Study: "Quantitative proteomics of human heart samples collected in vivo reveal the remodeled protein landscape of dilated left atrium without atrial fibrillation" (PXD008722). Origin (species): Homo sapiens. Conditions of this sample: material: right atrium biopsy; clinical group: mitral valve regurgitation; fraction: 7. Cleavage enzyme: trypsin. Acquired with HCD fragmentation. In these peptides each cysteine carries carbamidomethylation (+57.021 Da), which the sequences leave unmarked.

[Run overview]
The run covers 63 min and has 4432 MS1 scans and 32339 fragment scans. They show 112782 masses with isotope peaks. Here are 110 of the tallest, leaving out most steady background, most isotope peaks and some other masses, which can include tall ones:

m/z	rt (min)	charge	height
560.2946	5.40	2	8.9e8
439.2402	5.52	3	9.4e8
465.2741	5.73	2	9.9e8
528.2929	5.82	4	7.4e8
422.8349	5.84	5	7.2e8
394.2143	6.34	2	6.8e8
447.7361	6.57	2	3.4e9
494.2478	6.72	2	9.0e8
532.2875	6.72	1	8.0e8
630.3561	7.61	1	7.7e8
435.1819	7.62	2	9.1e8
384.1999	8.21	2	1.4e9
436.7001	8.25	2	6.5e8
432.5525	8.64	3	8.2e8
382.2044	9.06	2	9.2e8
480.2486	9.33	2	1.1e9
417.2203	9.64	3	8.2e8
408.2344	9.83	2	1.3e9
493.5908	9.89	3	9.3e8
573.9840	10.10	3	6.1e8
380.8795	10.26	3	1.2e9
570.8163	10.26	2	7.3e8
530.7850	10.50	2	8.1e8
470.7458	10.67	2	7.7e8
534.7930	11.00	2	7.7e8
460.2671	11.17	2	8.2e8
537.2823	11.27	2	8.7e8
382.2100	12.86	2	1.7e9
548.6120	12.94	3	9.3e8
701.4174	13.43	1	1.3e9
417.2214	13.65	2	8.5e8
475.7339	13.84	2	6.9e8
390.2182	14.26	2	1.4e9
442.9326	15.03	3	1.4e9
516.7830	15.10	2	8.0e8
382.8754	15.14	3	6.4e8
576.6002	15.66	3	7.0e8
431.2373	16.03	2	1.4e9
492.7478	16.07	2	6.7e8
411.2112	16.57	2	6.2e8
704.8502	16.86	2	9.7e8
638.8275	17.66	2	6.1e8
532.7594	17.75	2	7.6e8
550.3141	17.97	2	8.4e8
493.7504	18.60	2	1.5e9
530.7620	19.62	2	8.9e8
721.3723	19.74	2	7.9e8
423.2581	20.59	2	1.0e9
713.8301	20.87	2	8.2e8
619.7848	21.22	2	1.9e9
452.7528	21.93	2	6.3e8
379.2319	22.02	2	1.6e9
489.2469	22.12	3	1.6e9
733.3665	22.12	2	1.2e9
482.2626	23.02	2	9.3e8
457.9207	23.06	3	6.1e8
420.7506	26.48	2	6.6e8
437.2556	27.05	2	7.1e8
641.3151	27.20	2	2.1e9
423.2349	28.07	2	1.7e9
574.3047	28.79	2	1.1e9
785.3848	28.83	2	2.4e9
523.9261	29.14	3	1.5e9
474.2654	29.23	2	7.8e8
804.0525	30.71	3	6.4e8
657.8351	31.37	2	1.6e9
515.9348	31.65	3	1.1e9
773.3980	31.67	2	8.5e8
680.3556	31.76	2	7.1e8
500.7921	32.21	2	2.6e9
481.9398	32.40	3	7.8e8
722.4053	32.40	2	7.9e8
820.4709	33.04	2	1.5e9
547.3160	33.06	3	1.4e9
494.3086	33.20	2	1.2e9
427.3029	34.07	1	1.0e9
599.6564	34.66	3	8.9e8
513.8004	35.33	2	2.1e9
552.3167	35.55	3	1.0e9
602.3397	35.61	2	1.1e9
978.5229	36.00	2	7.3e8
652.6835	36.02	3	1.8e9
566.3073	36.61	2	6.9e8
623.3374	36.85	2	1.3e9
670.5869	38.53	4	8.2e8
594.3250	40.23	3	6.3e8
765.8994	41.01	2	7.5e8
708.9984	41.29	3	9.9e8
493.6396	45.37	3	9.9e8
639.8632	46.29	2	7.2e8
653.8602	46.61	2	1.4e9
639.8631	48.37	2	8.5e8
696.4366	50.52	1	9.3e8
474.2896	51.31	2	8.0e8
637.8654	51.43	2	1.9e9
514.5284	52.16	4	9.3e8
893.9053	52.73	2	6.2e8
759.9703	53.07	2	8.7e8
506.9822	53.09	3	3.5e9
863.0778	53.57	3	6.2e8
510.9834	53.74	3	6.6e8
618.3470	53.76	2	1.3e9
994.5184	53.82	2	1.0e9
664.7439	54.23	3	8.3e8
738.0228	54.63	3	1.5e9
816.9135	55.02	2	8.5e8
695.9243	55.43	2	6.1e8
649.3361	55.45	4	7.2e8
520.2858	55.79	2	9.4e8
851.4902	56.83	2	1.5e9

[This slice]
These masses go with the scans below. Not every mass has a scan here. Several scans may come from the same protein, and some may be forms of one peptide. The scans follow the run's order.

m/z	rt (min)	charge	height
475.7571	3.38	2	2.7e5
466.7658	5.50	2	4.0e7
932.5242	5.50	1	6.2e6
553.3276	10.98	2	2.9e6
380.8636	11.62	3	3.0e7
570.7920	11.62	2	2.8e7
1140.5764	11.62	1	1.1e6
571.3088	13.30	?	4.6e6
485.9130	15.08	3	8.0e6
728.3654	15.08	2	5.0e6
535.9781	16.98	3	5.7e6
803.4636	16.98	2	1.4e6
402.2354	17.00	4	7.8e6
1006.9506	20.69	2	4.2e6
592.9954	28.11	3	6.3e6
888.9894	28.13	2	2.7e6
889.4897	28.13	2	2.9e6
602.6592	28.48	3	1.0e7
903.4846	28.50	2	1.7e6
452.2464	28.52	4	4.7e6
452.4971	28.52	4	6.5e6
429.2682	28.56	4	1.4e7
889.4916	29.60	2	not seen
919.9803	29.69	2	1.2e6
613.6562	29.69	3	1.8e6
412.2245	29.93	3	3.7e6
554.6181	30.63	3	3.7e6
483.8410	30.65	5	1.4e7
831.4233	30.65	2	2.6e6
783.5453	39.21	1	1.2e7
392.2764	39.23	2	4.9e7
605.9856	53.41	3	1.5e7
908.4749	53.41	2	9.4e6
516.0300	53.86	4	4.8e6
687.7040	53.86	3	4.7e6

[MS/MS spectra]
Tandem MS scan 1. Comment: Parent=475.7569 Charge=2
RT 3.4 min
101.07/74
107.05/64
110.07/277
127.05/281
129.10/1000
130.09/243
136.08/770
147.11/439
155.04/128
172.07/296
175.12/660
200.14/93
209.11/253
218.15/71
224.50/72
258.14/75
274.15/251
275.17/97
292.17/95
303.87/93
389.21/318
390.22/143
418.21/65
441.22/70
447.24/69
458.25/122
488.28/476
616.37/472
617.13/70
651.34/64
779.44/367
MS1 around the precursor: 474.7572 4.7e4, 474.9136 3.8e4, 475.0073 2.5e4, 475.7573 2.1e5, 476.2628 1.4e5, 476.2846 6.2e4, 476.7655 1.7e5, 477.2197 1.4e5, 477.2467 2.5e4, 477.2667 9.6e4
Peptide call: GNYKVNQK
Probability: 99%
Source protein: SR-related and CTD-associated factor 4 (SCAF4, O95104)
Ions assigned: 101.07: Imm-Q | 129.10: y1-H2O | 130.09: y1-NH3 | 136.08: Imm-Y | 147.11: y1 | 155.04: b2-NH3 | 172.07: b2 | 258.14: y2-NH3 | 275.17: y2 | 292.17: int. YK | 389.21: y3 | 390.22: y6²⁺ | 447.24: y7²⁺ | 488.28: y4 | 616.37: y5 | 779.44: y6

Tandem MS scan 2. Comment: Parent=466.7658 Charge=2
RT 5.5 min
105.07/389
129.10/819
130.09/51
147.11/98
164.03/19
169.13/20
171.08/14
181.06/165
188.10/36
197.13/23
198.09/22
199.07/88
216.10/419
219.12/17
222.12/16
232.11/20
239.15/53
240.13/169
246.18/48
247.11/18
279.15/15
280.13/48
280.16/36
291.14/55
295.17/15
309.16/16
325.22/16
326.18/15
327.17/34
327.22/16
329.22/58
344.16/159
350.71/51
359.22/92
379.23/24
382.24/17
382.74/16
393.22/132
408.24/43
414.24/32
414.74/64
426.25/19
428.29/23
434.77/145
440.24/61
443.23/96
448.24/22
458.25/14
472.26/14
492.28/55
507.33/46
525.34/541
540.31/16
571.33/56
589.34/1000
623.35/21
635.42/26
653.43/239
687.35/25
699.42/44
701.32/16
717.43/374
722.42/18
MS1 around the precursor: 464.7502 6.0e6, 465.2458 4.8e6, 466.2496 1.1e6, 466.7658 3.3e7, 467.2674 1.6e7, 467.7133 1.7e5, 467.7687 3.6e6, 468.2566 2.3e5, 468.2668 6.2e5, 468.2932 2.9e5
Peptide call: SQKPVM[+15.9949]VK
Probability: 99%
Source protein: Large ribosomal subunit protein eL28 (RPL28, P46779)
Ions assigned: 129.10: y1-H2O | 130.09: y1-NH3 | 147.11: y1 | 169.13: int. PV-CO | 188.10: a2 | 197.13: int. PV | 198.09: b2-H2O | 199.07: b2-NH3 | 216.10: b2 | 219.12: int. VM[+15.9949]-CO | 246.18: y2 | 247.11: int. VM[+15.9949] | 295.17: y5²⁺ | 325.22: int. KPV | 326.18: b3-H2O | 327.17: b3-NH3 | 327.22: y6-CH4SO²⁺ | 329.22: y3-CH4SO | 344.16: int. PVM[+15.9949] | 350.71: y6-NH3²⁺ | 359.22: y6²⁺ | 393.22: y3 | 414.74: y7-NH3²⁺ | 428.29: y4-CH4SO | 434.77: parent-CH4SO²⁺ | 443.23: int. PVM[+15.9949]V | 458.25: parent-NH3²⁺ | 472.26: int. KPVM[+15.9949] | 492.28: y4 | 525.34: y5-CH4SO | 540.31: b5 | 589.34: y5 | 623.35: b6-CH4SO | 653.43: y6-CH4SO | 687.35: b6 | 717.43: y6 | 722.42: b7-CH4SO

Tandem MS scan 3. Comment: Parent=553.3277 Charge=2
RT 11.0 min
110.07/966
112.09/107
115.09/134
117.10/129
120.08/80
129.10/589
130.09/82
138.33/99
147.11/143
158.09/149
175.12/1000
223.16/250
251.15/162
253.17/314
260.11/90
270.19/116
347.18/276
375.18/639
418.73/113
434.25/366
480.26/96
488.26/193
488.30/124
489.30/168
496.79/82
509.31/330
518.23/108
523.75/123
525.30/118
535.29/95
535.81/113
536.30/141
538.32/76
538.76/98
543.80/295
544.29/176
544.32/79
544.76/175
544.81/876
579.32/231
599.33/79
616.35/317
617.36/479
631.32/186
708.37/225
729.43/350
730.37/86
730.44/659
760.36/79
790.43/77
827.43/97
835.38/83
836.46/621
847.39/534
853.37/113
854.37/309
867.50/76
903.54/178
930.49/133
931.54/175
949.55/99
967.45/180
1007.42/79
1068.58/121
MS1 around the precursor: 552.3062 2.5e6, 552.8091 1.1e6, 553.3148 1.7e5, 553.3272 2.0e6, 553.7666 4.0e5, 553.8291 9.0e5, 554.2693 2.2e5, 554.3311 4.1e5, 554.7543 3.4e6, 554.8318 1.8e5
Peptide call: LRKEVFSAR
Probability: 99%
Source protein: Collagen alpha-6(VI) chain (COL6A6, A6NMZ7)
Ions assigned: 112.09: Imm-R-NH3 | 120.08: Imm-F | 158.09: y1-NH3 | 175.12: y1 | 253.17: b2-NH3 | 270.19: b2 | 418.73: y7²⁺ | 480.26: y4 | 496.79: y8²⁺ | 544.32: parent-H2O²⁺ | 544.81: parent-NH3²⁺ | 579.32: y5 | 708.37: y6 | 836.46: y7 | 903.54: a8 | 931.54: b8

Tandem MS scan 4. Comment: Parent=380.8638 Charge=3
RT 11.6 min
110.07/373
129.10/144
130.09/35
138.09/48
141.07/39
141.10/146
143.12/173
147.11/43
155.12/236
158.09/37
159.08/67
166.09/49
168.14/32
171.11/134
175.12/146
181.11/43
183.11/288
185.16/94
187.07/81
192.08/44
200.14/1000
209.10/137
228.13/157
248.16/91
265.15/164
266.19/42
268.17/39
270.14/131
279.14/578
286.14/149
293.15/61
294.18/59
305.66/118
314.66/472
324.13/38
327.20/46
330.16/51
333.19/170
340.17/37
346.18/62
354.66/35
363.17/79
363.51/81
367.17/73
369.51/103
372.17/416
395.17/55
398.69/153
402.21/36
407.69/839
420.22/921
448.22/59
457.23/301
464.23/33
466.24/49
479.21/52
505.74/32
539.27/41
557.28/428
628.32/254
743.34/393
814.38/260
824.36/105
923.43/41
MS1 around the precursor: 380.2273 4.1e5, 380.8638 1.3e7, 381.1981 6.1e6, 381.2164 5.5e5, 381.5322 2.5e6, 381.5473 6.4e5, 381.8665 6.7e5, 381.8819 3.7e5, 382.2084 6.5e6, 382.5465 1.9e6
Peptide call: NLVAN[+0.9840]AHSSAR
Probability: 99%
Source protein: Perilipin-4 (PLIN4, Q96Q06)
Ions assigned: 110.07: Imm-H | 141.07: int. SA-H2O | 143.12: int. VA-CO | 158.09: y1-NH3 | 159.08: int. SA | 171.11: int. VA | 175.12: y1 | 181.11: int. AH-CO | 187.07: int. AN[+0.9840] | 200.14: a2 | 209.10: int. AH | 228.13: b2 | 270.14: y5-H2O²⁺ | 279.14: y5²⁺ | 286.14: int. VAN[+0.9840] | 305.66: y6-H2O²⁺ | 314.66: y6²⁺ | 324.13: int. N[+0.9840]AH | 327.20: b3 | 333.19: y3 | 363.17: y7-H2O²⁺ | 372.17: y7²⁺ | 395.17: int. AN[+0.9840]AH | 398.69: y8-H2O²⁺ | 402.21: y4-H2O | 407.69: y8²⁺ | 420.22: y4 | 457.23: y9²⁺ | 539.27: y5-H2O | 557.28: y5 | 628.32: y6 | 743.34: y7 | 814.38: y8

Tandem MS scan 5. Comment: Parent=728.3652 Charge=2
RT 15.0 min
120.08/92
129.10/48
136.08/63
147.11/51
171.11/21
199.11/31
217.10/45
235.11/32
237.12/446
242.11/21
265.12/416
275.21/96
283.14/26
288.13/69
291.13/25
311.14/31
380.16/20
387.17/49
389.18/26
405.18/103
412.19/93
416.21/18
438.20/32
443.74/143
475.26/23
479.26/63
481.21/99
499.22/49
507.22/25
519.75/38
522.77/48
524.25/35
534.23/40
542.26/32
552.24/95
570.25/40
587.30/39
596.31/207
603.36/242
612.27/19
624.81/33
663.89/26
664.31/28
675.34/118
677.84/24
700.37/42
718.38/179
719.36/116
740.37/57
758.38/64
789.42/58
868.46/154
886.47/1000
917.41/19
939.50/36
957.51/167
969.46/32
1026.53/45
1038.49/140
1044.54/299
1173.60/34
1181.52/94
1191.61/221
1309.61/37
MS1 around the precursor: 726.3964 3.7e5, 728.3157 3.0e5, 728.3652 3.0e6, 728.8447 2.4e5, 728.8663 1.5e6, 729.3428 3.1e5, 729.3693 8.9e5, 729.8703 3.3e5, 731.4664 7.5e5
Peptide call: TYFSAPAN[+0.9840]GRDKK
Probability: 99%
Source protein: Collagen alpha-6(VI) chain (COL6A6, A6NMZ7)
Ions assigned: 120.08: Imm-F | 129.10: y1-H2O | 136.08: Imm-Y | 147.11: y1 | 217.10: int. FS-H2O | 235.11: int. FS | 237.12: a2 | 265.12: b2 | 275.21: y2 | 283.14: int. YF-CO | 311.14: int. YF | 412.19: b3 | 443.74: y8²⁺ | 479.26: y9²⁺ | 481.21: b4-H2O | 499.22: b4 | 522.77: y10²⁺ | 542.26: a5 | 552.24: b5-H2O | 570.25: b5 | 587.30: y11-H2O²⁺ | 596.31: y11²⁺ | 603.36: y5 | 612.27: int. PAN[+0.9840]GRD | 677.84: y12²⁺ | 700.37: y6-H2O | 718.38: y6 | 719.36: parent-H2O²⁺ | 789.42: y7 | 868.46: y8-H2O | 886.47: y8 | 939.50: y9-H2O | 957.51: y9 | 1026.53: y10-H2O | 1044.54: y10 | 1173.60: y11-H2O | 1181.52: b11 | 1191.61: y11 | 1309.61: b12

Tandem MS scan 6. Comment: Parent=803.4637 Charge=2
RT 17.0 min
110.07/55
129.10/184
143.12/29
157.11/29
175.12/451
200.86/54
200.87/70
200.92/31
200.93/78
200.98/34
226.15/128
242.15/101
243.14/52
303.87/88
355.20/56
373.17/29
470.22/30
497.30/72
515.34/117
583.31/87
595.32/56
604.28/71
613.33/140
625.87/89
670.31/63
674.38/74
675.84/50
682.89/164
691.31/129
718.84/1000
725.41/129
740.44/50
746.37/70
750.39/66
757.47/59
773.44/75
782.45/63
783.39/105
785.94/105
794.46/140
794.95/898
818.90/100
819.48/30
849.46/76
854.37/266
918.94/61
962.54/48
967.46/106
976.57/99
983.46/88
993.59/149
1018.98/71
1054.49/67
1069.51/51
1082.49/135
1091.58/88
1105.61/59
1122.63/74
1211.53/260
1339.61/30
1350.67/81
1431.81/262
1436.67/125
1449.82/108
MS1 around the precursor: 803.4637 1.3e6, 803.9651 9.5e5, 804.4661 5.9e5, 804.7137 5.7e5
Peptide call: LQNKEHVIEALRR
Probability: 99%
Source protein: Large ribosomal subunit protein uL16 (RPL10, P27635)
Ions assigned: 110.07: Imm-H | 157.11: y1-H2O | 175.12: y1 | 242.15: b2 | 243.14: int. NK | 497.30: y8²⁺ | 515.34: y4 | 595.32: b5-H2O | 613.33: b5 | 625.87: y10²⁺ | 674.38: y11-NH3²⁺ | 682.89: y11²⁺ | 740.44: y6-NH3 | 750.39: b6 | 757.47: y6 | 794.46: parent-H2O²⁺ | 794.95: parent-NH3²⁺ | 849.46: b7 | 962.54: b8 | 976.57: y8-NH3 | 993.59: y8 | 1091.58: b9 | 1105.61: y9-NH3 | 1122.63: y9 | 1431.81: b12

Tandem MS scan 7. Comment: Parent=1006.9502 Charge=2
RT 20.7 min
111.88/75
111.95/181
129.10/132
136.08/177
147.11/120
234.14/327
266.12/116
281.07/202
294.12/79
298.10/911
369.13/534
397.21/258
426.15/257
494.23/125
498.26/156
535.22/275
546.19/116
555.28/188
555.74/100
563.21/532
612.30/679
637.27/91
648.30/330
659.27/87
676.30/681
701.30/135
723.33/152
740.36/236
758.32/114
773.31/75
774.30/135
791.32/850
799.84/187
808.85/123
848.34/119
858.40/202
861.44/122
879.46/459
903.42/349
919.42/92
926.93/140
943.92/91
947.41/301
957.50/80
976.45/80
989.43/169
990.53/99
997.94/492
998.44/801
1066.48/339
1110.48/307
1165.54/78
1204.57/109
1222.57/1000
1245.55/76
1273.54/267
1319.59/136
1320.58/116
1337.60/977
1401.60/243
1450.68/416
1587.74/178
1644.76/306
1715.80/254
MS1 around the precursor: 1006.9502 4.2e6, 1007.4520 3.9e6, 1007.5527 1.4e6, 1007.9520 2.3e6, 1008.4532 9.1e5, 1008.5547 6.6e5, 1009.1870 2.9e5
Peptide call: none found

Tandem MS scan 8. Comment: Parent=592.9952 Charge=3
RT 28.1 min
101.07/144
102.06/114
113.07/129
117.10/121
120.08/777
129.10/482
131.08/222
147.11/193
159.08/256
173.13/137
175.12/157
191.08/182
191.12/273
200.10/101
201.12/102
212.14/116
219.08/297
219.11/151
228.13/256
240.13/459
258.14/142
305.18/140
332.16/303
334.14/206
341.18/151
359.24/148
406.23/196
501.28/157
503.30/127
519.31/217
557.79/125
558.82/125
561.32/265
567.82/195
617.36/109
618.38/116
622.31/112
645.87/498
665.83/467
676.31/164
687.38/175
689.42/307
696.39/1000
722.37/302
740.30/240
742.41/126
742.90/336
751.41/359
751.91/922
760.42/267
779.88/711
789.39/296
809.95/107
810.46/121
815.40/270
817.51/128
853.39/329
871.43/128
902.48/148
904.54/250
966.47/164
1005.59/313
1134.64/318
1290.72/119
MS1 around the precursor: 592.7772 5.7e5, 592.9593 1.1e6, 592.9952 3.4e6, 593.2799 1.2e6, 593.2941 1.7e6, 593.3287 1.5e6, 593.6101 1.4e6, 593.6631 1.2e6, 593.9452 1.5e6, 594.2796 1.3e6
Peptide call: GTVQTGVETSKAVLTGTK
Probability: 99%
Source protein: Perilipin-4 (PLIN4, Q96Q06)
Ions assigned: 101.07: Imm-Q | 102.06: Imm-E | 129.10: y1-H2O | 131.08: a2 | 147.11: y1 | 159.08: b2 | 173.13: int. TV-CO | 201.12: int. TV | 228.13: int. VQ | 240.13: b3-H2O | 258.14: b3 | 305.18: y3 | 406.23: y4 | 503.30: y10²⁺ | 519.31: y5 | 558.82: y11-H2O²⁺ | 567.82: y11²⁺ | 617.36: y12²⁺ | 618.38: y6 | 645.87: y13²⁺ | 687.38: y14-H2O²⁺ | 689.42: y7 | 696.39: y14²⁺ | 751.41: y15-H2O²⁺ | 751.91: y15-NH3²⁺ | 760.42: y15²⁺ | 809.95: y16²⁺ | 810.46: y16²⁺ iso1 | 817.51: y8 | 904.54: y9 | 1005.59: y10 | 1134.64: y11 | 1290.72: y13
Likely also present: M[+15.9949]ALLM[+15.9949]AEMSR [z=2] - 175.12: y1 | 219.08: b2 | 332.16: b3 | 740.30: y6 | 853.39: y7 | 966.47: y8

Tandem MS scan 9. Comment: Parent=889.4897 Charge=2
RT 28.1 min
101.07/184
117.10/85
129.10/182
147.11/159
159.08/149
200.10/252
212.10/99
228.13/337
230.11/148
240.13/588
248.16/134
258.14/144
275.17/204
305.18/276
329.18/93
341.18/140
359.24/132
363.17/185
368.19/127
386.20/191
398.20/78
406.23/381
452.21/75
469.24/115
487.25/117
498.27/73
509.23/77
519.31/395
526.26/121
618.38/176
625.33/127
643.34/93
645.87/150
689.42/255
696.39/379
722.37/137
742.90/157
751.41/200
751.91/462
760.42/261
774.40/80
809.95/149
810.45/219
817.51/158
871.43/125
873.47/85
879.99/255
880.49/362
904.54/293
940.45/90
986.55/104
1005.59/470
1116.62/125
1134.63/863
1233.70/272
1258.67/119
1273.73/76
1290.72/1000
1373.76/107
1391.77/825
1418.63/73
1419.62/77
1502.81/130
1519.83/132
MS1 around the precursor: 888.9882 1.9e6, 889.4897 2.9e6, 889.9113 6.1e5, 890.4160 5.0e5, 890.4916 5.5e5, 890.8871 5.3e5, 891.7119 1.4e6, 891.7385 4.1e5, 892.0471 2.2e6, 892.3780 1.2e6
Peptide call: GTVQTGVETSKAVLTGTK via the M+1 peak
Probability: 99%
Source protein: Perilipin-4 (PLIN4, Q96Q06)
Ions assigned: 101.07: Imm-Q | 129.10: y1-H2O | 147.11: y1 | 159.08: b2 | 212.10: int. QT-H2O | 228.13: int. VQ | 230.11: int. QT | 240.13: b3-H2O | 248.16: y2 | 258.14: b3 | 305.18: y3 | 329.18: int. TVQ | 368.19: b4-H2O | 386.20: b4 | 406.23: y4 | 469.24: b5-H2O | 487.25: b5 | 519.31: y5 | 526.26: b6-H2O | 618.38: y6 | 625.33: b7-H2O | 643.34: b7 | 645.87: y13²⁺ | 689.42: y7 | 696.39: y14²⁺ | 751.41: y15-H2O²⁺ | 751.91: y15-NH3²⁺ | 760.42: y15²⁺ | 809.95: y16²⁺ | 810.45: y16²⁺ iso1 | 817.51: y8 | 879.99: parent-H2O²⁺ | 880.49: parent-H2O²⁺ iso1 | 904.54: y9 | 1005.59: y10 | 1116.62: y11-H2O | 1134.63: y11 | 1233.70: y12 | 1258.67: b13 | 1290.72: y13 | 1373.76: y14-H2O | 1391.77: y14 | 1502.81: y15-NH3 | 1519.83: y15

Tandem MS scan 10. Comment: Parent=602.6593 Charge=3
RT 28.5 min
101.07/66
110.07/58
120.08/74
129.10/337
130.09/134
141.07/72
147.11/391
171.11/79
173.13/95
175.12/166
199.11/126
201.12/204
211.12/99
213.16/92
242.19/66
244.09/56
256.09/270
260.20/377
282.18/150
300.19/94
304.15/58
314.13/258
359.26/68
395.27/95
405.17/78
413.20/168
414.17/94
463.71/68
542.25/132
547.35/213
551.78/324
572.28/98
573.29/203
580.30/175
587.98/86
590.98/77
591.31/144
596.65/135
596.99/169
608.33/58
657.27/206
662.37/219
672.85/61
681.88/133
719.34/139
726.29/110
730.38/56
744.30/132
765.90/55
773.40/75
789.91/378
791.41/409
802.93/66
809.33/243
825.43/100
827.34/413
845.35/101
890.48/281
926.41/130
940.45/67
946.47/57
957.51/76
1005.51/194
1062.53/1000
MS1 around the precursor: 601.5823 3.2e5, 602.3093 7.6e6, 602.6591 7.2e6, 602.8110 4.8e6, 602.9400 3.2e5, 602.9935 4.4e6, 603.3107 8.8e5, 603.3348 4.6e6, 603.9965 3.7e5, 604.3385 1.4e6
Peptide call: ARSEQFINLREVSTR
Probability: 99%
Source protein: Calpain-1 catalytic subunit (CAPN1, P07384)
Ions assigned: 101.07: Imm-Q | 120.08: Imm-F | 175.12: y1 | 211.12: b2-NH3 | 572.28: b5 | 591.31: y5 | 596.65: parent-H2O³⁺ | 596.99: parent-NH3³⁺ | 608.33: b10²⁺ | 672.85: b11²⁺ | 681.88: y11²⁺ | 719.34: b6 | 730.38: y6-NH3 | 765.90: b13²⁺ | 789.91: y13²⁺ | 946.47: b8 | 957.51: y8-NH3

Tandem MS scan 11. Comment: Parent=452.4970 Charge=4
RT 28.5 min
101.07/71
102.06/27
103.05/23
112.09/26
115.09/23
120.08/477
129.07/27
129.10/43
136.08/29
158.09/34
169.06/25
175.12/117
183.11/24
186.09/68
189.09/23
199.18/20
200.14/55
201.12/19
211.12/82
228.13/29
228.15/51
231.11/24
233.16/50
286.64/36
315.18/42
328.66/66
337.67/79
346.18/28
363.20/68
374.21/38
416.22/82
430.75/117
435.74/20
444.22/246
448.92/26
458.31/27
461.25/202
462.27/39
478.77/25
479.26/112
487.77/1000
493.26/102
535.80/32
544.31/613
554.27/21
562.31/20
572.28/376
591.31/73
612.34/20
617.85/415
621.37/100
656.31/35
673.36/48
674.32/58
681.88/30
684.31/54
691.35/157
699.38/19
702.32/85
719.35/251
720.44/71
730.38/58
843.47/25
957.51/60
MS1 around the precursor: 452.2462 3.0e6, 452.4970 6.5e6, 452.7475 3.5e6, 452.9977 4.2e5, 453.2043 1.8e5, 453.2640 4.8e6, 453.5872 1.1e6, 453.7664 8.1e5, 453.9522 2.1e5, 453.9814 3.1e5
Peptide call: ARSEQFINLREVSTR via the M+1 peak
Probability: 99%
Source protein: Calpain-1 catalytic subunit (CAPN1, P07384)
Ions assigned: 101.07: Imm-Q | 102.06: Imm-E | 112.09: Imm-R-NH3 | 120.08: Imm-F | 158.09: b3²⁺ | 175.12: y1 | 189.09: int. ST | 200.14: int. IN-CO | 211.12: b2-NH3 | 228.13: int. IN | 228.15: b2 | 286.64: b5²⁺ | 315.18: b3 | 363.20: y3 | 374.21: y6²⁺ | 416.22: a4 | 430.75: y7²⁺ | 444.22: b4 | 462.27: y4 | 478.77: y8-H2O²⁺ | 479.26: y8-NH3²⁺ | 487.77: y8²⁺ | 535.80: y9-NH3²⁺ | 544.31: y9²⁺ | 554.27: b5-H2O | 572.28: b5 | 591.31: y5 | 617.85: y10²⁺ | 673.36: y11-NH3²⁺ | 681.88: y11²⁺ | 691.35: a6 | 702.32: b6-NH3 | 719.35: b6 | 730.38: y6-NH3 | 843.47: y7-NH3 | 957.51: y8-NH3

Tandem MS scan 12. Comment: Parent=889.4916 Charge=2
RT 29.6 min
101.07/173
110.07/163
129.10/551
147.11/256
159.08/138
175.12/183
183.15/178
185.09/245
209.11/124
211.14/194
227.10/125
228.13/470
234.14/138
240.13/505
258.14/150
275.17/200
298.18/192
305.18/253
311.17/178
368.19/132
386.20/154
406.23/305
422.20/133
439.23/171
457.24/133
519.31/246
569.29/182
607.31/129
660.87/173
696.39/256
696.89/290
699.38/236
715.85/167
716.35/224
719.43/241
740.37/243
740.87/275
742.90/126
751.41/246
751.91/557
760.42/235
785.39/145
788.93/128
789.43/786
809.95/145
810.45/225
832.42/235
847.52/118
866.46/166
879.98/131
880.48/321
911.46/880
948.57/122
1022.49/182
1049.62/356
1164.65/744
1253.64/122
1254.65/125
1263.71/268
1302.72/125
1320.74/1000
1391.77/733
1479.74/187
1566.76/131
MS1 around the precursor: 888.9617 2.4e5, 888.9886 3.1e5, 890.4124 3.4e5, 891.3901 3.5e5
Peptide call: GTVQAGVDTTKTVLTGTK via the M+1 peak
Probability: 99%
Source protein: Perilipin-4 (PLIN4, Q96Q06)
Ions assigned: 101.07: Imm-Q | 129.10: y1-H2O | 147.11: y1 | 159.08: b2 | 228.13: int. VQ | 240.13: b3-H2O | 258.14: b3 | 305.18: y3 | 368.19: b4-H2O | 386.20: b4 | 406.23: y4 | 439.23: b5-H2O | 457.24: b5 | 519.31: y5 | 660.87: y13²⁺ | 696.39: y14²⁺ | 696.89: y14²⁺ iso1 | 719.43: y7 | 751.41: y15-H2O²⁺ | 751.91: y15-NH3²⁺ | 760.42: y15²⁺ | 809.95: y16²⁺ | 810.45: y16²⁺ iso1 | 847.52: y8 | 879.98: parent-H2O²⁺ | 880.48: parent-NH3²⁺ | 948.57: y9 | 1049.62: y10 | 1164.65: y11 | 1263.71: y12 | 1302.72: y13-H2O | 1320.74: y13 | 1391.77: y14

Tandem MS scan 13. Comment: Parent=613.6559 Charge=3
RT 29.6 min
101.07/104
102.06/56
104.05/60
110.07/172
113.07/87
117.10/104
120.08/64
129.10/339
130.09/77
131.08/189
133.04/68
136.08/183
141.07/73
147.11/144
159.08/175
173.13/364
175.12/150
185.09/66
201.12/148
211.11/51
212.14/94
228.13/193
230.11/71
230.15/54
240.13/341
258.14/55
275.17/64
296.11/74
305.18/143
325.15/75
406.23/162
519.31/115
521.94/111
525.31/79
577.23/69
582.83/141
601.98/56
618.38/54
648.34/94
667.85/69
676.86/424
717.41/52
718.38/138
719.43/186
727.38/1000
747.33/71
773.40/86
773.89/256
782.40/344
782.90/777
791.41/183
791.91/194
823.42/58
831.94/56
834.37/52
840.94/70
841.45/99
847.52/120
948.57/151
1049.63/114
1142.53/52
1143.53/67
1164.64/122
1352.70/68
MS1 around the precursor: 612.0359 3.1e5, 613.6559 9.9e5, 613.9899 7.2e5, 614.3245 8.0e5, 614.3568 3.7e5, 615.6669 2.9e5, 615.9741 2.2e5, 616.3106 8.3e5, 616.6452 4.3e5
Peptide call: GTVQTGMDTTKTVLTGTK
Probability: 99%
Source protein: Perilipin-4 (PLIN4, Q96Q06)
Ions assigned: 101.07: Imm-Q | 104.05: Imm-M | 129.10: y1-H2O | 130.09: y1-NH3 | 131.08: a2 | 141.07: b2-H2O | 147.11: y1 | 159.08: b2 | 173.13: int. TV-CO | 201.12: int. TV | 228.13: int. VQ | 230.11: int. QT | 230.15: a3 | 240.13: b3-H2O | 258.14: b3 | 305.18: y3 | 406.23: y4 | 519.31: y5 | 525.31: y10²⁺ | 582.83: y11²⁺ | 618.38: y6 | 648.34: y12²⁺ | 667.85: y13-H2O²⁺ | 676.86: y13²⁺ | 718.38: y14-H2O²⁺ | 719.43: y7 | 727.38: y14²⁺ | 782.40: y15-H2O²⁺ | 782.90: y15-NH3²⁺ | 791.41: y15²⁺ | 791.91: y15²⁺ iso1 | 831.94: y16-H2O²⁺ | 840.94: y16²⁺ | 841.45: y16²⁺ iso1 | 847.52: y8 | 948.57: y9 | 1049.63: y10 | 1164.64: y11 | 1352.70: y13

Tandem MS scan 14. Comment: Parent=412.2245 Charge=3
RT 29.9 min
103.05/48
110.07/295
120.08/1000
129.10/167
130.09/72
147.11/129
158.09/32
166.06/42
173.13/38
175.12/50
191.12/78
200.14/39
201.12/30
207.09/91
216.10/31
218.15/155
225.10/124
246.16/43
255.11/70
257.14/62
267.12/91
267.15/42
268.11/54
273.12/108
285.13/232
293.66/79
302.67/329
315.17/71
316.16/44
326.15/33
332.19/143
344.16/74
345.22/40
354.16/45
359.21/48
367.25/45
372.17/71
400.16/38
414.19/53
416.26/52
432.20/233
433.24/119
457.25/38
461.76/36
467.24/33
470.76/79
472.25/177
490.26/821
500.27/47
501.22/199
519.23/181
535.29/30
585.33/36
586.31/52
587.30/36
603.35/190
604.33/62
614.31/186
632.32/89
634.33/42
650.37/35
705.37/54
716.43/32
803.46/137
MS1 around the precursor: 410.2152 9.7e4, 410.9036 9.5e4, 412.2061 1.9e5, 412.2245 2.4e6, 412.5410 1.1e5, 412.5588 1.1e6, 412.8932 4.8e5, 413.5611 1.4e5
Peptide call: FFHSLLGTNAK
Probability: 99%
Source protein: Histamine N-methyltransferase (HNMT, P50135)
Ions assigned: 110.07: Imm-H | 120.08: Imm-F | 129.10: y1-H2O | 130.09: y1-NH3 | 147.11: y1 | 200.14: y2-H2O | 201.12: y2-NH3 | 207.09: int. HS-H2O | 216.10: int. TN | 218.15: y2 | 225.10: int. HS | 255.11: int. GTN-H2O | 257.14: int. FH-CO | 267.15: a2 | 273.12: int. GTN | 285.13: int. FH | 293.66: y6-NH3²⁺ | 315.17: y3-NH3 | 332.19: y3 | 344.16: int. GTNA | 354.16: int. FHS-H2O | 372.17: int. FHS | 414.19: b3-H2O | 432.20: b3 | 433.24: y4 | 461.76: y9-H2O²⁺ | 470.76: y9²⁺ | 472.25: y5-H2O | 490.26: y5 | 501.22: b4-H2O | 519.23: b4 | 535.29: y10-H2O²⁺ | 585.33: y6-H2O | 603.35: y6 | 604.33: a5 | 614.31: b5-H2O | 632.32: b5 | 716.43: y7 | 803.46: y8

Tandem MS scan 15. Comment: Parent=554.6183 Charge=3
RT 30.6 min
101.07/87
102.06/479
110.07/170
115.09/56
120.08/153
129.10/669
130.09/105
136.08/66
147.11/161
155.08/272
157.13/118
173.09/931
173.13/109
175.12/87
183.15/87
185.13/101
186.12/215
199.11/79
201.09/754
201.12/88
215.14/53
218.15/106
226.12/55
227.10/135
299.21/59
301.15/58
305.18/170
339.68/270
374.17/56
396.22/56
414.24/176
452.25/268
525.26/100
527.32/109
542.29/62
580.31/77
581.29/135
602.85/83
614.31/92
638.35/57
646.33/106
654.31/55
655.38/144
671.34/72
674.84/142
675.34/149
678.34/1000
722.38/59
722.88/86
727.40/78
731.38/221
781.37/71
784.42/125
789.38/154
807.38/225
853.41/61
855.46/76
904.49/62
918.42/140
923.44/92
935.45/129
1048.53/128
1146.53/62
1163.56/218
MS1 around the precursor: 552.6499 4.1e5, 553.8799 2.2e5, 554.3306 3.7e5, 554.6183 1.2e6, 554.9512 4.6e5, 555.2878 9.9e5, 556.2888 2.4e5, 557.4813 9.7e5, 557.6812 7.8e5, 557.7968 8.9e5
Peptide call: AELGKDLQEPEFSAK
Probability: 99%
Source protein: Histamine N-methyltransferase (HNMT, P50135)
Ions assigned: 101.07: Imm-Q | 102.06: Imm-E | 120.08: Imm-F | 129.10: y1-H2O | 130.09: y1-NH3 | 147.11: y1 | 173.09: a2 | 186.12: int. GK | 199.11: int. EP-CO | 201.09: b2 | 201.12: y2-NH3 | 218.15: y2 | 227.10: int. EP | 299.21: int. LGK | 301.15: int. GKD | 305.18: y3 | 339.68: y6²⁺ | 374.17: int. PEF | 414.24: int. LGKD | 452.25: y4 | 581.29: y5 | 614.31: b6 | 646.33: y11²⁺ | 674.84: y12²⁺ | 675.34: y12²⁺ iso1 | 678.34: y6 | 722.38: y13-H2O²⁺ | 722.88: y13-H2O²⁺ iso1 | 727.40: b7 | 731.38: y13²⁺ | 789.38: y7-H2O | 807.38: y7 | 855.46: b8 | 918.42: y8-NH3 | 935.45: y8 | 1048.53: y9 | 1146.53: y10-NH3 | 1163.56: y10

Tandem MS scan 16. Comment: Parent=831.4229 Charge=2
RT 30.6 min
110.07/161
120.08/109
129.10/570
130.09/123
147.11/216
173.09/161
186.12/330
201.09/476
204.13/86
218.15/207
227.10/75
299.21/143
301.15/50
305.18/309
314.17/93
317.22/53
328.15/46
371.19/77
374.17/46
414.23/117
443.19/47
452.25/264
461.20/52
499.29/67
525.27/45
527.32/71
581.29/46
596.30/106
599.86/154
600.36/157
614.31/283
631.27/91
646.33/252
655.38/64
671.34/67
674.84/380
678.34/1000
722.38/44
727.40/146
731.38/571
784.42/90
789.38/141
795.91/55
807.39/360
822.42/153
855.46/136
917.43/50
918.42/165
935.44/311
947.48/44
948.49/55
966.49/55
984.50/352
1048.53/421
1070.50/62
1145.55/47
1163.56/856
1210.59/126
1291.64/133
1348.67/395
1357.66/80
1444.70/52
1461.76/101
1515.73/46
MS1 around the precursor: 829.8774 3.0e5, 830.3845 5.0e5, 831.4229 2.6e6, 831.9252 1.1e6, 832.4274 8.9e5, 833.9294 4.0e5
The same neutral mass as scan 15, at another charge and at about the same time. The peaks in common include scan 15's y6, y7, y8, y9, y10, y11²⁺, y12²⁺ and y13²⁺.
Peptide call: AELGKDLQEPEFSAK
Probability: 99%
Source protein: Histamine N-methyltransferase (HNMT, P50135)
Ions assigned: 120.08: Imm-F | 129.10: y1-H2O | 130.09: y1-NH3 | 147.11: y1 | 173.09: a2 | 186.12: int. GK | 201.09: b2 | 218.15: y2 | 227.10: int. EP | 299.21: int. LGK | 301.15: int. GKD | 305.18: y3 | 314.17: b3 | 371.19: b4 | 374.17: int. PEF | 414.23: int. LGKD | 452.25: y4 | 461.20: int. PEFS | 499.29: b5 | 581.29: y5 | 596.30: b6-H2O | 614.31: b6 | 646.33: y11²⁺ | 674.84: y12²⁺ | 678.34: y6 | 722.38: y13-H2O²⁺ | 727.40: b7 | 731.38: y13²⁺ | 789.38: y7-H2O | 795.91: y14²⁺ | 807.39: y7 | 822.42: parent-H2O²⁺ | 855.46: b8 | 917.43: y8-H2O | 918.42: y8-NH3 | 935.44: y8 | 966.49: b9-H2O | 984.50: b9 | 1048.53: y9 | 1145.55: y10-H2O | 1163.56: y10 | 1210.59: b11 | 1291.64: y11 | 1348.67: y12 | 1357.66: b12 | 1444.70: b13 | 1461.76: y13 | 1515.73: b14

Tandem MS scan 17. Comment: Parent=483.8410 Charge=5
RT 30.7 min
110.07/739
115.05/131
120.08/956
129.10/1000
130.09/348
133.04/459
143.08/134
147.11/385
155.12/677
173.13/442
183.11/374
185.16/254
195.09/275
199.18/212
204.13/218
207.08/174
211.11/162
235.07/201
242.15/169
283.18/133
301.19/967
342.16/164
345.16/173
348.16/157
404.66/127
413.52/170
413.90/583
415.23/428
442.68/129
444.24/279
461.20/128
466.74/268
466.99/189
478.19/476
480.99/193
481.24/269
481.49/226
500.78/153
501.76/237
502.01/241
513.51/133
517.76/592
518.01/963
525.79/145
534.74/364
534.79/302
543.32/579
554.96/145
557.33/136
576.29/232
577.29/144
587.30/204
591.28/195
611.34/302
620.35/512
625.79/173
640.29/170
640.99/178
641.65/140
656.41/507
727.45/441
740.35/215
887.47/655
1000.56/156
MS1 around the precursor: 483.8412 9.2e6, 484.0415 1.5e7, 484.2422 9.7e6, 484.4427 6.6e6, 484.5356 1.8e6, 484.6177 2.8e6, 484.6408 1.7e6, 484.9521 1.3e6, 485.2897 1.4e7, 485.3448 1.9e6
Peptide call: M[+15.9949]SIFGHSM[+15.9949]GGHGALICALKNPGK
Probability: 99%
Source protein: S-formylglutathione hydrolase (ESD, P10768)
Ions assigned: 110.07: Imm-H | 120.08: Imm-F | 129.10: y1-H2O | 130.09: y1-NH3 | 133.04: Imm-C(cam) | 147.11: y1 | 204.13: y2 | 207.08: a2 | 235.07: b2 | 242.15: int. GAL | 283.18: y3-H2O | 301.19: y3 | 342.16: int. FGH | 345.16: b6²⁺ | 348.16: b3 | 415.23: y4 | 444.24: y8²⁺ | 500.78: y9²⁺ | 543.32: y5 | 557.33: y10²⁺ | 576.29: y17³⁺ | 640.99: y19³⁺ | 656.41: y6 | 727.45: y7 | 887.47: y8 | 1000.56: y9

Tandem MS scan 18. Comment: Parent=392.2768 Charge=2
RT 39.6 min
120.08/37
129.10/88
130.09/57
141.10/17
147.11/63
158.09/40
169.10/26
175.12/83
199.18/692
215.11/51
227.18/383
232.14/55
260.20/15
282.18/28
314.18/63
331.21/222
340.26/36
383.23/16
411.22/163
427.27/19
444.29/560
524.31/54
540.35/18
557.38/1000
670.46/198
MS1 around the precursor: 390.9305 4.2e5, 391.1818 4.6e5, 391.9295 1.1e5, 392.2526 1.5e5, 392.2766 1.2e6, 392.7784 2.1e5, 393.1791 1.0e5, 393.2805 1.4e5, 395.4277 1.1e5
Peptide call: LLILVGR
Probability: 99%
Source protein: C->U-editing enzyme APOBEC-2 (APOBEC2, Q9Y235)
Ions assigned: 158.09: y1-NH3 | 175.12: y1 | 199.18: a2 | 215.11: y2-NH3 | 227.18: b2 | 232.14: y2 | 314.18: y3-NH3 | 331.21: y3 | 340.26: b3 | 427.27: y4-NH3 | 444.29: y4 | 540.35: y5-NH3 | 557.38: y5 | 670.46: y6

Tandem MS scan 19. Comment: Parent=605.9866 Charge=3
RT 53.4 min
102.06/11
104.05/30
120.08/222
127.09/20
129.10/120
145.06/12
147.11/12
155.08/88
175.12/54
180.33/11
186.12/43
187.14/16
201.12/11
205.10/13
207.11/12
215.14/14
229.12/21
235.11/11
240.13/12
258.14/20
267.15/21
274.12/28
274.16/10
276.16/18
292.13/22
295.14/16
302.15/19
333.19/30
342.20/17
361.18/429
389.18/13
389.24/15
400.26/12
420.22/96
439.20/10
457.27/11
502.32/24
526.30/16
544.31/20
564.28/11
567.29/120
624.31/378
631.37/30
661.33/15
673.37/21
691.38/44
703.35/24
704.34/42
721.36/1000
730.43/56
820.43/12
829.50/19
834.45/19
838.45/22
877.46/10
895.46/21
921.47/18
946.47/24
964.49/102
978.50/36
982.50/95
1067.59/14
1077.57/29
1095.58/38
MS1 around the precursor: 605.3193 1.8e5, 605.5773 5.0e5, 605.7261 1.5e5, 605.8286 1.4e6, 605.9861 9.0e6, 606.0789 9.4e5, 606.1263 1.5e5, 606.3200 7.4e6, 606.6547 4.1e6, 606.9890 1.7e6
Peptide call: GKTLGSFFGSLPGFSSAR
Probability: 99%
Source protein: Perilipin-4 (PLIN4, Q96Q06)
Ions assigned: 120.08: Imm-F | 127.09: int. PG-CO | 145.06: int. GS | 155.08: int. PG | 175.12: y1 | 186.12: b2 | 187.14: int. TL-CO | 201.12: int. SL | 205.10: int. FG | 207.11: int. SF-CO | 215.14: int. TL | 235.11: int. SF | 240.13: int. LGS-H2O | 258.14: int. LGS | 267.15: int. FF-CO | 274.12: int. GSF-H2O | 292.13: int. GSF | 295.14: int. FF | 302.15: int. PGF | 333.19: y3 | 361.18: y7²⁺ | 389.18: int. PGFS | 400.26: b4 | 420.22: y4 | 439.20: int. GSFF | 457.27: b5 | 526.30: b6-H2O | 544.31: b6 | 567.29: y5 | 624.31: y6 | 673.37: b7-H2O | 691.38: b7 | 703.35: y7-H2O | 704.34: y7-NH3 | 721.36: y7 | 820.43: b8-H2O | 834.45: y8 | 838.45: b8 | 877.46: b9-H2O | 895.46: b9 | 921.47: y9 | 964.49: b10-H2O | 978.50: y10 | 982.50: b10 | 1067.59: a11 | 1077.57: b11-H2O | 1095.58: b11

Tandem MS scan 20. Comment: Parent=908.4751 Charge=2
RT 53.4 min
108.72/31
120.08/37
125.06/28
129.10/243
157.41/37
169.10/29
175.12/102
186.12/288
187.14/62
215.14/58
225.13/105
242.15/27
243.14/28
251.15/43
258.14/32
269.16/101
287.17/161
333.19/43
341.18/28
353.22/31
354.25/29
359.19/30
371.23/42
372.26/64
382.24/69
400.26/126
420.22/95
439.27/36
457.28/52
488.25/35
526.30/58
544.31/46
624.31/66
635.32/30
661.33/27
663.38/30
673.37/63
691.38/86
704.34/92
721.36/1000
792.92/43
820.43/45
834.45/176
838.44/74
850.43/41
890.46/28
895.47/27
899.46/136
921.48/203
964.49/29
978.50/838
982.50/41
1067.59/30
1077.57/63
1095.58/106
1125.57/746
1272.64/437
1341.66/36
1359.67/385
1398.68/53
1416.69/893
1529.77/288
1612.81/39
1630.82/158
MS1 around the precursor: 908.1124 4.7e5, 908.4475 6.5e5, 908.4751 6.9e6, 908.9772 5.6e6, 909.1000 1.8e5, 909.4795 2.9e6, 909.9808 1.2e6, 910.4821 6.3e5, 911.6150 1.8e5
The same neutral mass as scan 19, in a different charge state and at about the same time. Recurring here: scan 19's y1, y3, y4, y6, y7, y8, y9 and y10.
Peptide call: GKTLGSFFGSLPGFSSAR
Probability: 99%
Source protein: Perilipin-4 (PLIN4, Q96Q06)
Ions assigned: 120.08: Imm-F | 169.10: b2-NH3 | 175.12: y1 | 186.12: b2 | 187.14: int. TL-CO | 215.14: int. TL | 258.14: int. LGS | 269.16: b3-H2O | 287.17: b3 | 333.19: y3 | 359.19: int. TLGS | 372.26: a4 | 382.24: b4-H2O | 400.26: b4 | 420.22: y4 | 439.27: b5-H2O | 457.28: b5 | 526.30: b6-H2O | 544.31: b6 | 624.31: y6 | 663.38: a7 | 673.37: b7-H2O | 691.38: b7 | 704.34: y7-NH3 | 721.36: y7 | 820.43: b8-H2O | 834.45: y8 | 838.44: b8 | 895.47: b9 | 899.46: parent-H2O²⁺ | 921.48: y9 | 964.49: b10-H2O | 978.50: y10 | 982.50: b10 | 1067.59: a11 | 1077.57: b11-H2O | 1095.58: b11 | 1125.57: y11 | 1272.64: y12 | 1341.66: y13-H2O | 1359.67: y13 | 1398.68: y14-H2O | 1416.69: y14 | 1529.77: y15 | 1612.81: y16-H2O | 1630.82: y16

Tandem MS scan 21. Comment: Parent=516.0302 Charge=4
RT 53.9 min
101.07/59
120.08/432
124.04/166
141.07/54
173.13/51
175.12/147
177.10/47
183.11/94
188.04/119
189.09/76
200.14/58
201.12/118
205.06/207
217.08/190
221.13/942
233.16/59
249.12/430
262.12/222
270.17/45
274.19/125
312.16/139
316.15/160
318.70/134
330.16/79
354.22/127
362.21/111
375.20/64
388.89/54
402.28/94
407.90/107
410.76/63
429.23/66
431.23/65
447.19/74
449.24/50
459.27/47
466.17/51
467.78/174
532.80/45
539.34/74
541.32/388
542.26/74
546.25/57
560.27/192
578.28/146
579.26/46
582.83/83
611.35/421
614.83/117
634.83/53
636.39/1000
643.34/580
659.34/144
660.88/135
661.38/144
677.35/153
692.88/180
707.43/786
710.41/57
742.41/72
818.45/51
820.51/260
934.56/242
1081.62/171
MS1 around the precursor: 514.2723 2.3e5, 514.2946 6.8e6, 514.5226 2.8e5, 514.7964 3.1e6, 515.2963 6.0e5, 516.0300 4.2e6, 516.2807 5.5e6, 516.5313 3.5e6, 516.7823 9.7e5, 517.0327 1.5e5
Peptide call: TFLSEVVGM[+15.9949]FNIAPHKVR
Probability: 99%
Source protein: Collagen alpha-6(VI) chain (COL6A6, A6NMZ7)
Ions assigned: 120.08: Imm-F | 173.13: int. LS-CO | 175.12: y1 | 183.11: int. LS-H2O | 189.09: int. SE-CO | 201.12: int. LS | 205.06: int. GM[+15.9949] | 217.08: int. SE | 221.13: a2 | 249.12: b2 | 262.12: int. FN | 270.17: y4²⁺ | 274.19: y2 | 312.16: int. LSE-H2O | 316.15: int. SEV | 318.70: y5²⁺ | 330.16: int. LSE | 354.22: y6²⁺ | 362.21: b3 | 375.20: int. FNI | 402.28: y3 | 410.76: y7²⁺ | 429.23: y11³⁺ | 431.23: b4-H2O | 449.24: b4 | 459.27: y8-NH3²⁺ | 466.17: int. GM[+15.9949]FN | 467.78: y8²⁺ | 532.80: y9-NH3²⁺ | 539.34: y4 | 541.32: y9²⁺ | 560.27: b5-H2O | 578.28: b5 | 582.83: y10-CH4SO²⁺ | 611.35: y11-CH4SO²⁺ | 614.83: y10²⁺ | 634.83: y11-NH3²⁺ | 636.39: y5 | 643.34: y11²⁺ | 659.34: b6-H2O | 660.88: y12-CH4SO²⁺ | 661.38: y12-CH4SO²⁺ iso1 | 677.35: b6 | 692.88: y12²⁺ | 707.43: y6 | 710.41: y13-CH4SO²⁺ | 742.41: y13²⁺ | 820.51: y7 | 934.56: y8 | 1081.62: y9

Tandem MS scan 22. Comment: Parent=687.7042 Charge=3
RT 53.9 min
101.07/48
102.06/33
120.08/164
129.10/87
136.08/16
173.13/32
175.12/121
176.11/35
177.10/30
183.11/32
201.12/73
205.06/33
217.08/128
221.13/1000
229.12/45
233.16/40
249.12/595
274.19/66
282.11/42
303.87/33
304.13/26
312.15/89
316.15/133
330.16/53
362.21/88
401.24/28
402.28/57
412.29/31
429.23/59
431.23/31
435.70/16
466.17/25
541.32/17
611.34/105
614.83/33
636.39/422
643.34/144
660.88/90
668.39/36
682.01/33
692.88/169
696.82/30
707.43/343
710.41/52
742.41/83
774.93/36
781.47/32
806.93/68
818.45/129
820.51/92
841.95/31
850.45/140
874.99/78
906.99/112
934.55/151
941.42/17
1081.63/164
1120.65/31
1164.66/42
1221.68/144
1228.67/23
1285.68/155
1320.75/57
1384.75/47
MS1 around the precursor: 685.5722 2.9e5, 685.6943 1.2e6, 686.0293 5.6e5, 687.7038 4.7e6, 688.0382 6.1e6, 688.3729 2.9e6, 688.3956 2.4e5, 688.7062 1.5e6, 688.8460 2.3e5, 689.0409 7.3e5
The same neutral mass as scan 21, in a different charge state and at about the same time. Recurring here: scan 21's y7, y8, y9, y9²⁺, y10²⁺, y11²⁺, y12²⁺ and y13²⁺.
Peptide call: TFLSEVVGM[+15.9949]FNIAPHKVR
Probability: 99%
Source protein: Collagen alpha-6(VI) chain (COL6A6, A6NMZ7)
Ions assigned: 102.06: Imm-E | 120.08: Imm-F | 173.13: int. LS-CO | 175.12: y1 | 183.11: int. LS-H2O | 201.12: int. LS | 205.06: int. GM[+15.9949] | 217.08: int. SE | 221.13: a2 | 229.12: int. EV | 249.12: b2 | 274.19: y2 | 304.13: int. VGM[+15.9949] | 312.15: int. LSE-H2O | 316.15: int. SEV | 330.16: int. LSE | 362.21: b3 | 402.28: y3 | 429.23: int. LSEV | 431.23: b4-H2O | 466.17: int. GM[+15.9949]FN | 541.32: y9²⁺ | 611.34: y11-CH4SO²⁺ | 614.83: y10²⁺ | 636.39: y5 | 643.34: y11²⁺ | 660.88: y12-CH4SO²⁺ | 692.88: y12²⁺ | 707.43: y6 | 710.41: y13-CH4SO²⁺ | 742.41: y13²⁺ | 774.93: y14-CH4SO²⁺ | 806.93: y14²⁺ | 818.45: y15-CH4SO²⁺ | 820.51: y7 | 850.45: y15²⁺ | 874.99: y16-CH4SO²⁺ | 906.99: y16²⁺ | 934.55: y8 | 1081.63: y9 | 1164.66: y10-CH4SO | 1221.68: y11-CH4SO | 1228.67: y10 | 1285.68: y11 | 1320.75: y12-CH4SO | 1384.75: y12

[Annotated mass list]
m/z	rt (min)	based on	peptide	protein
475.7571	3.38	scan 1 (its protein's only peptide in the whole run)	GNYKVNQK	SCAF4 (rests on one peptide)
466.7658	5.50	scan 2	SQKPVM[+15.9949]VK	RPL28
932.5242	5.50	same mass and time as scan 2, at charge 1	SQKPVM[+15.9949]VK	RPL28
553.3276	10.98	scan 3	LRKEVFSAR	COL6A6
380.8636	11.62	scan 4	NLVAN[+0.9840]AHSSAR	PLIN4
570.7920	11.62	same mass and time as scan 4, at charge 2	NLVAN[+0.9840]AHSSAR	PLIN4
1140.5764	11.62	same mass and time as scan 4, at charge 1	NLVAN[+0.9840]AHSSAR	PLIN4
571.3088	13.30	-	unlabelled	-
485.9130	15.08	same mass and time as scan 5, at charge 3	TYFSAPAN[+0.9840]GRDKK	COL6A6
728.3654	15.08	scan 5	TYFSAPAN[+0.9840]GRDKK	COL6A6
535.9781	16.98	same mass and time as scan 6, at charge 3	LQNKEHVIEALRR	RPL10
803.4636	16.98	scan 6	LQNKEHVIEALRR	RPL10
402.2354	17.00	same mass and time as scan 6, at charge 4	LQNKEHVIEALRR	RPL10
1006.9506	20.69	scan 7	unlabelled	-
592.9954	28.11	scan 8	GTVQTGVETSKAVLTGTK	PLIN4
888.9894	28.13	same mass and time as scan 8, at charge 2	GTVQTGVETSKAVLTGTK	PLIN4
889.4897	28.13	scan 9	GTVQTGVETSKAVLTGTK via the M+1 peak	PLIN4
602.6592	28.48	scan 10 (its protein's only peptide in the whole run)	ARSEQFINLREVSTR	CAPN1 (rests on one peptide)
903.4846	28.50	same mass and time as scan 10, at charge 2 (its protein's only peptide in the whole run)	ARSEQFINLREVSTR	CAPN1 (rests on one peptide)
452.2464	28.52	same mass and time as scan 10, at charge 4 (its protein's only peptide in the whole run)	ARSEQFINLREVSTR	CAPN1 (rests on one peptide)
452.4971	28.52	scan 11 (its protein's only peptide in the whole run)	ARSEQFINLREVSTR via the M+1 peak	CAPN1 (rests on one peptide)
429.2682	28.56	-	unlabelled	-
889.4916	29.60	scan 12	GTVQAGVDTTKTVLTGTK via the M+1 peak	PLIN4
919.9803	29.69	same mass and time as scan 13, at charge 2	GTVQTGMDTTKTVLTGTK	PLIN4
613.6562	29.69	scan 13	GTVQTGMDTTKTVLTGTK	PLIN4
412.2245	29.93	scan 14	FFHSLLGTNAK	HNMT
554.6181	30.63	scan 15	AELGKDLQEPEFSAK	HNMT
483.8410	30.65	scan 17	M[+15.9949]SIFGHSM[+15.9949]GGHGALICALKNPGK	ESD
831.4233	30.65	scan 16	AELGKDLQEPEFSAK	HNMT
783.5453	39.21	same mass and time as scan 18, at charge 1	LLILVGR	APOBEC2
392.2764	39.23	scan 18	LLILVGR	APOBEC2
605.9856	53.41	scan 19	GKTLGSFFGSLPGFSSAR	PLIN4
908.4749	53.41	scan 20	GKTLGSFFGSLPGFSSAR	PLIN4
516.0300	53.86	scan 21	TFLSEVVGM[+15.9949]FNIAPHKVR	COL6A6
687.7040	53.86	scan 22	TFLSEVVGM[+15.9949]FNIAPHKVR	COL6A6

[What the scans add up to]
- Scans 3, 5, 21 and 22: 3 peptides of Collagen alpha-6(VI) chain (COL6A6, A6NMZ7). These scans cover residues 117-129, 315-323 and 457-474 of its 2263 residues.
- Scans 4, 8, 9, 12, 13, 19 and 20: 5 peptides of Perilipin-4 (PLIN4, Q96Q06). These scans cover residues 16-44, 185-202, 218-235 and 614-631 of its 1371 residues.
- Scans 14, 15 and 16: 2 peptides of Histamine N-methyltransferase (HNMT, P50135). These scans cover residues 157-167 and 260-274 of its 292 residues.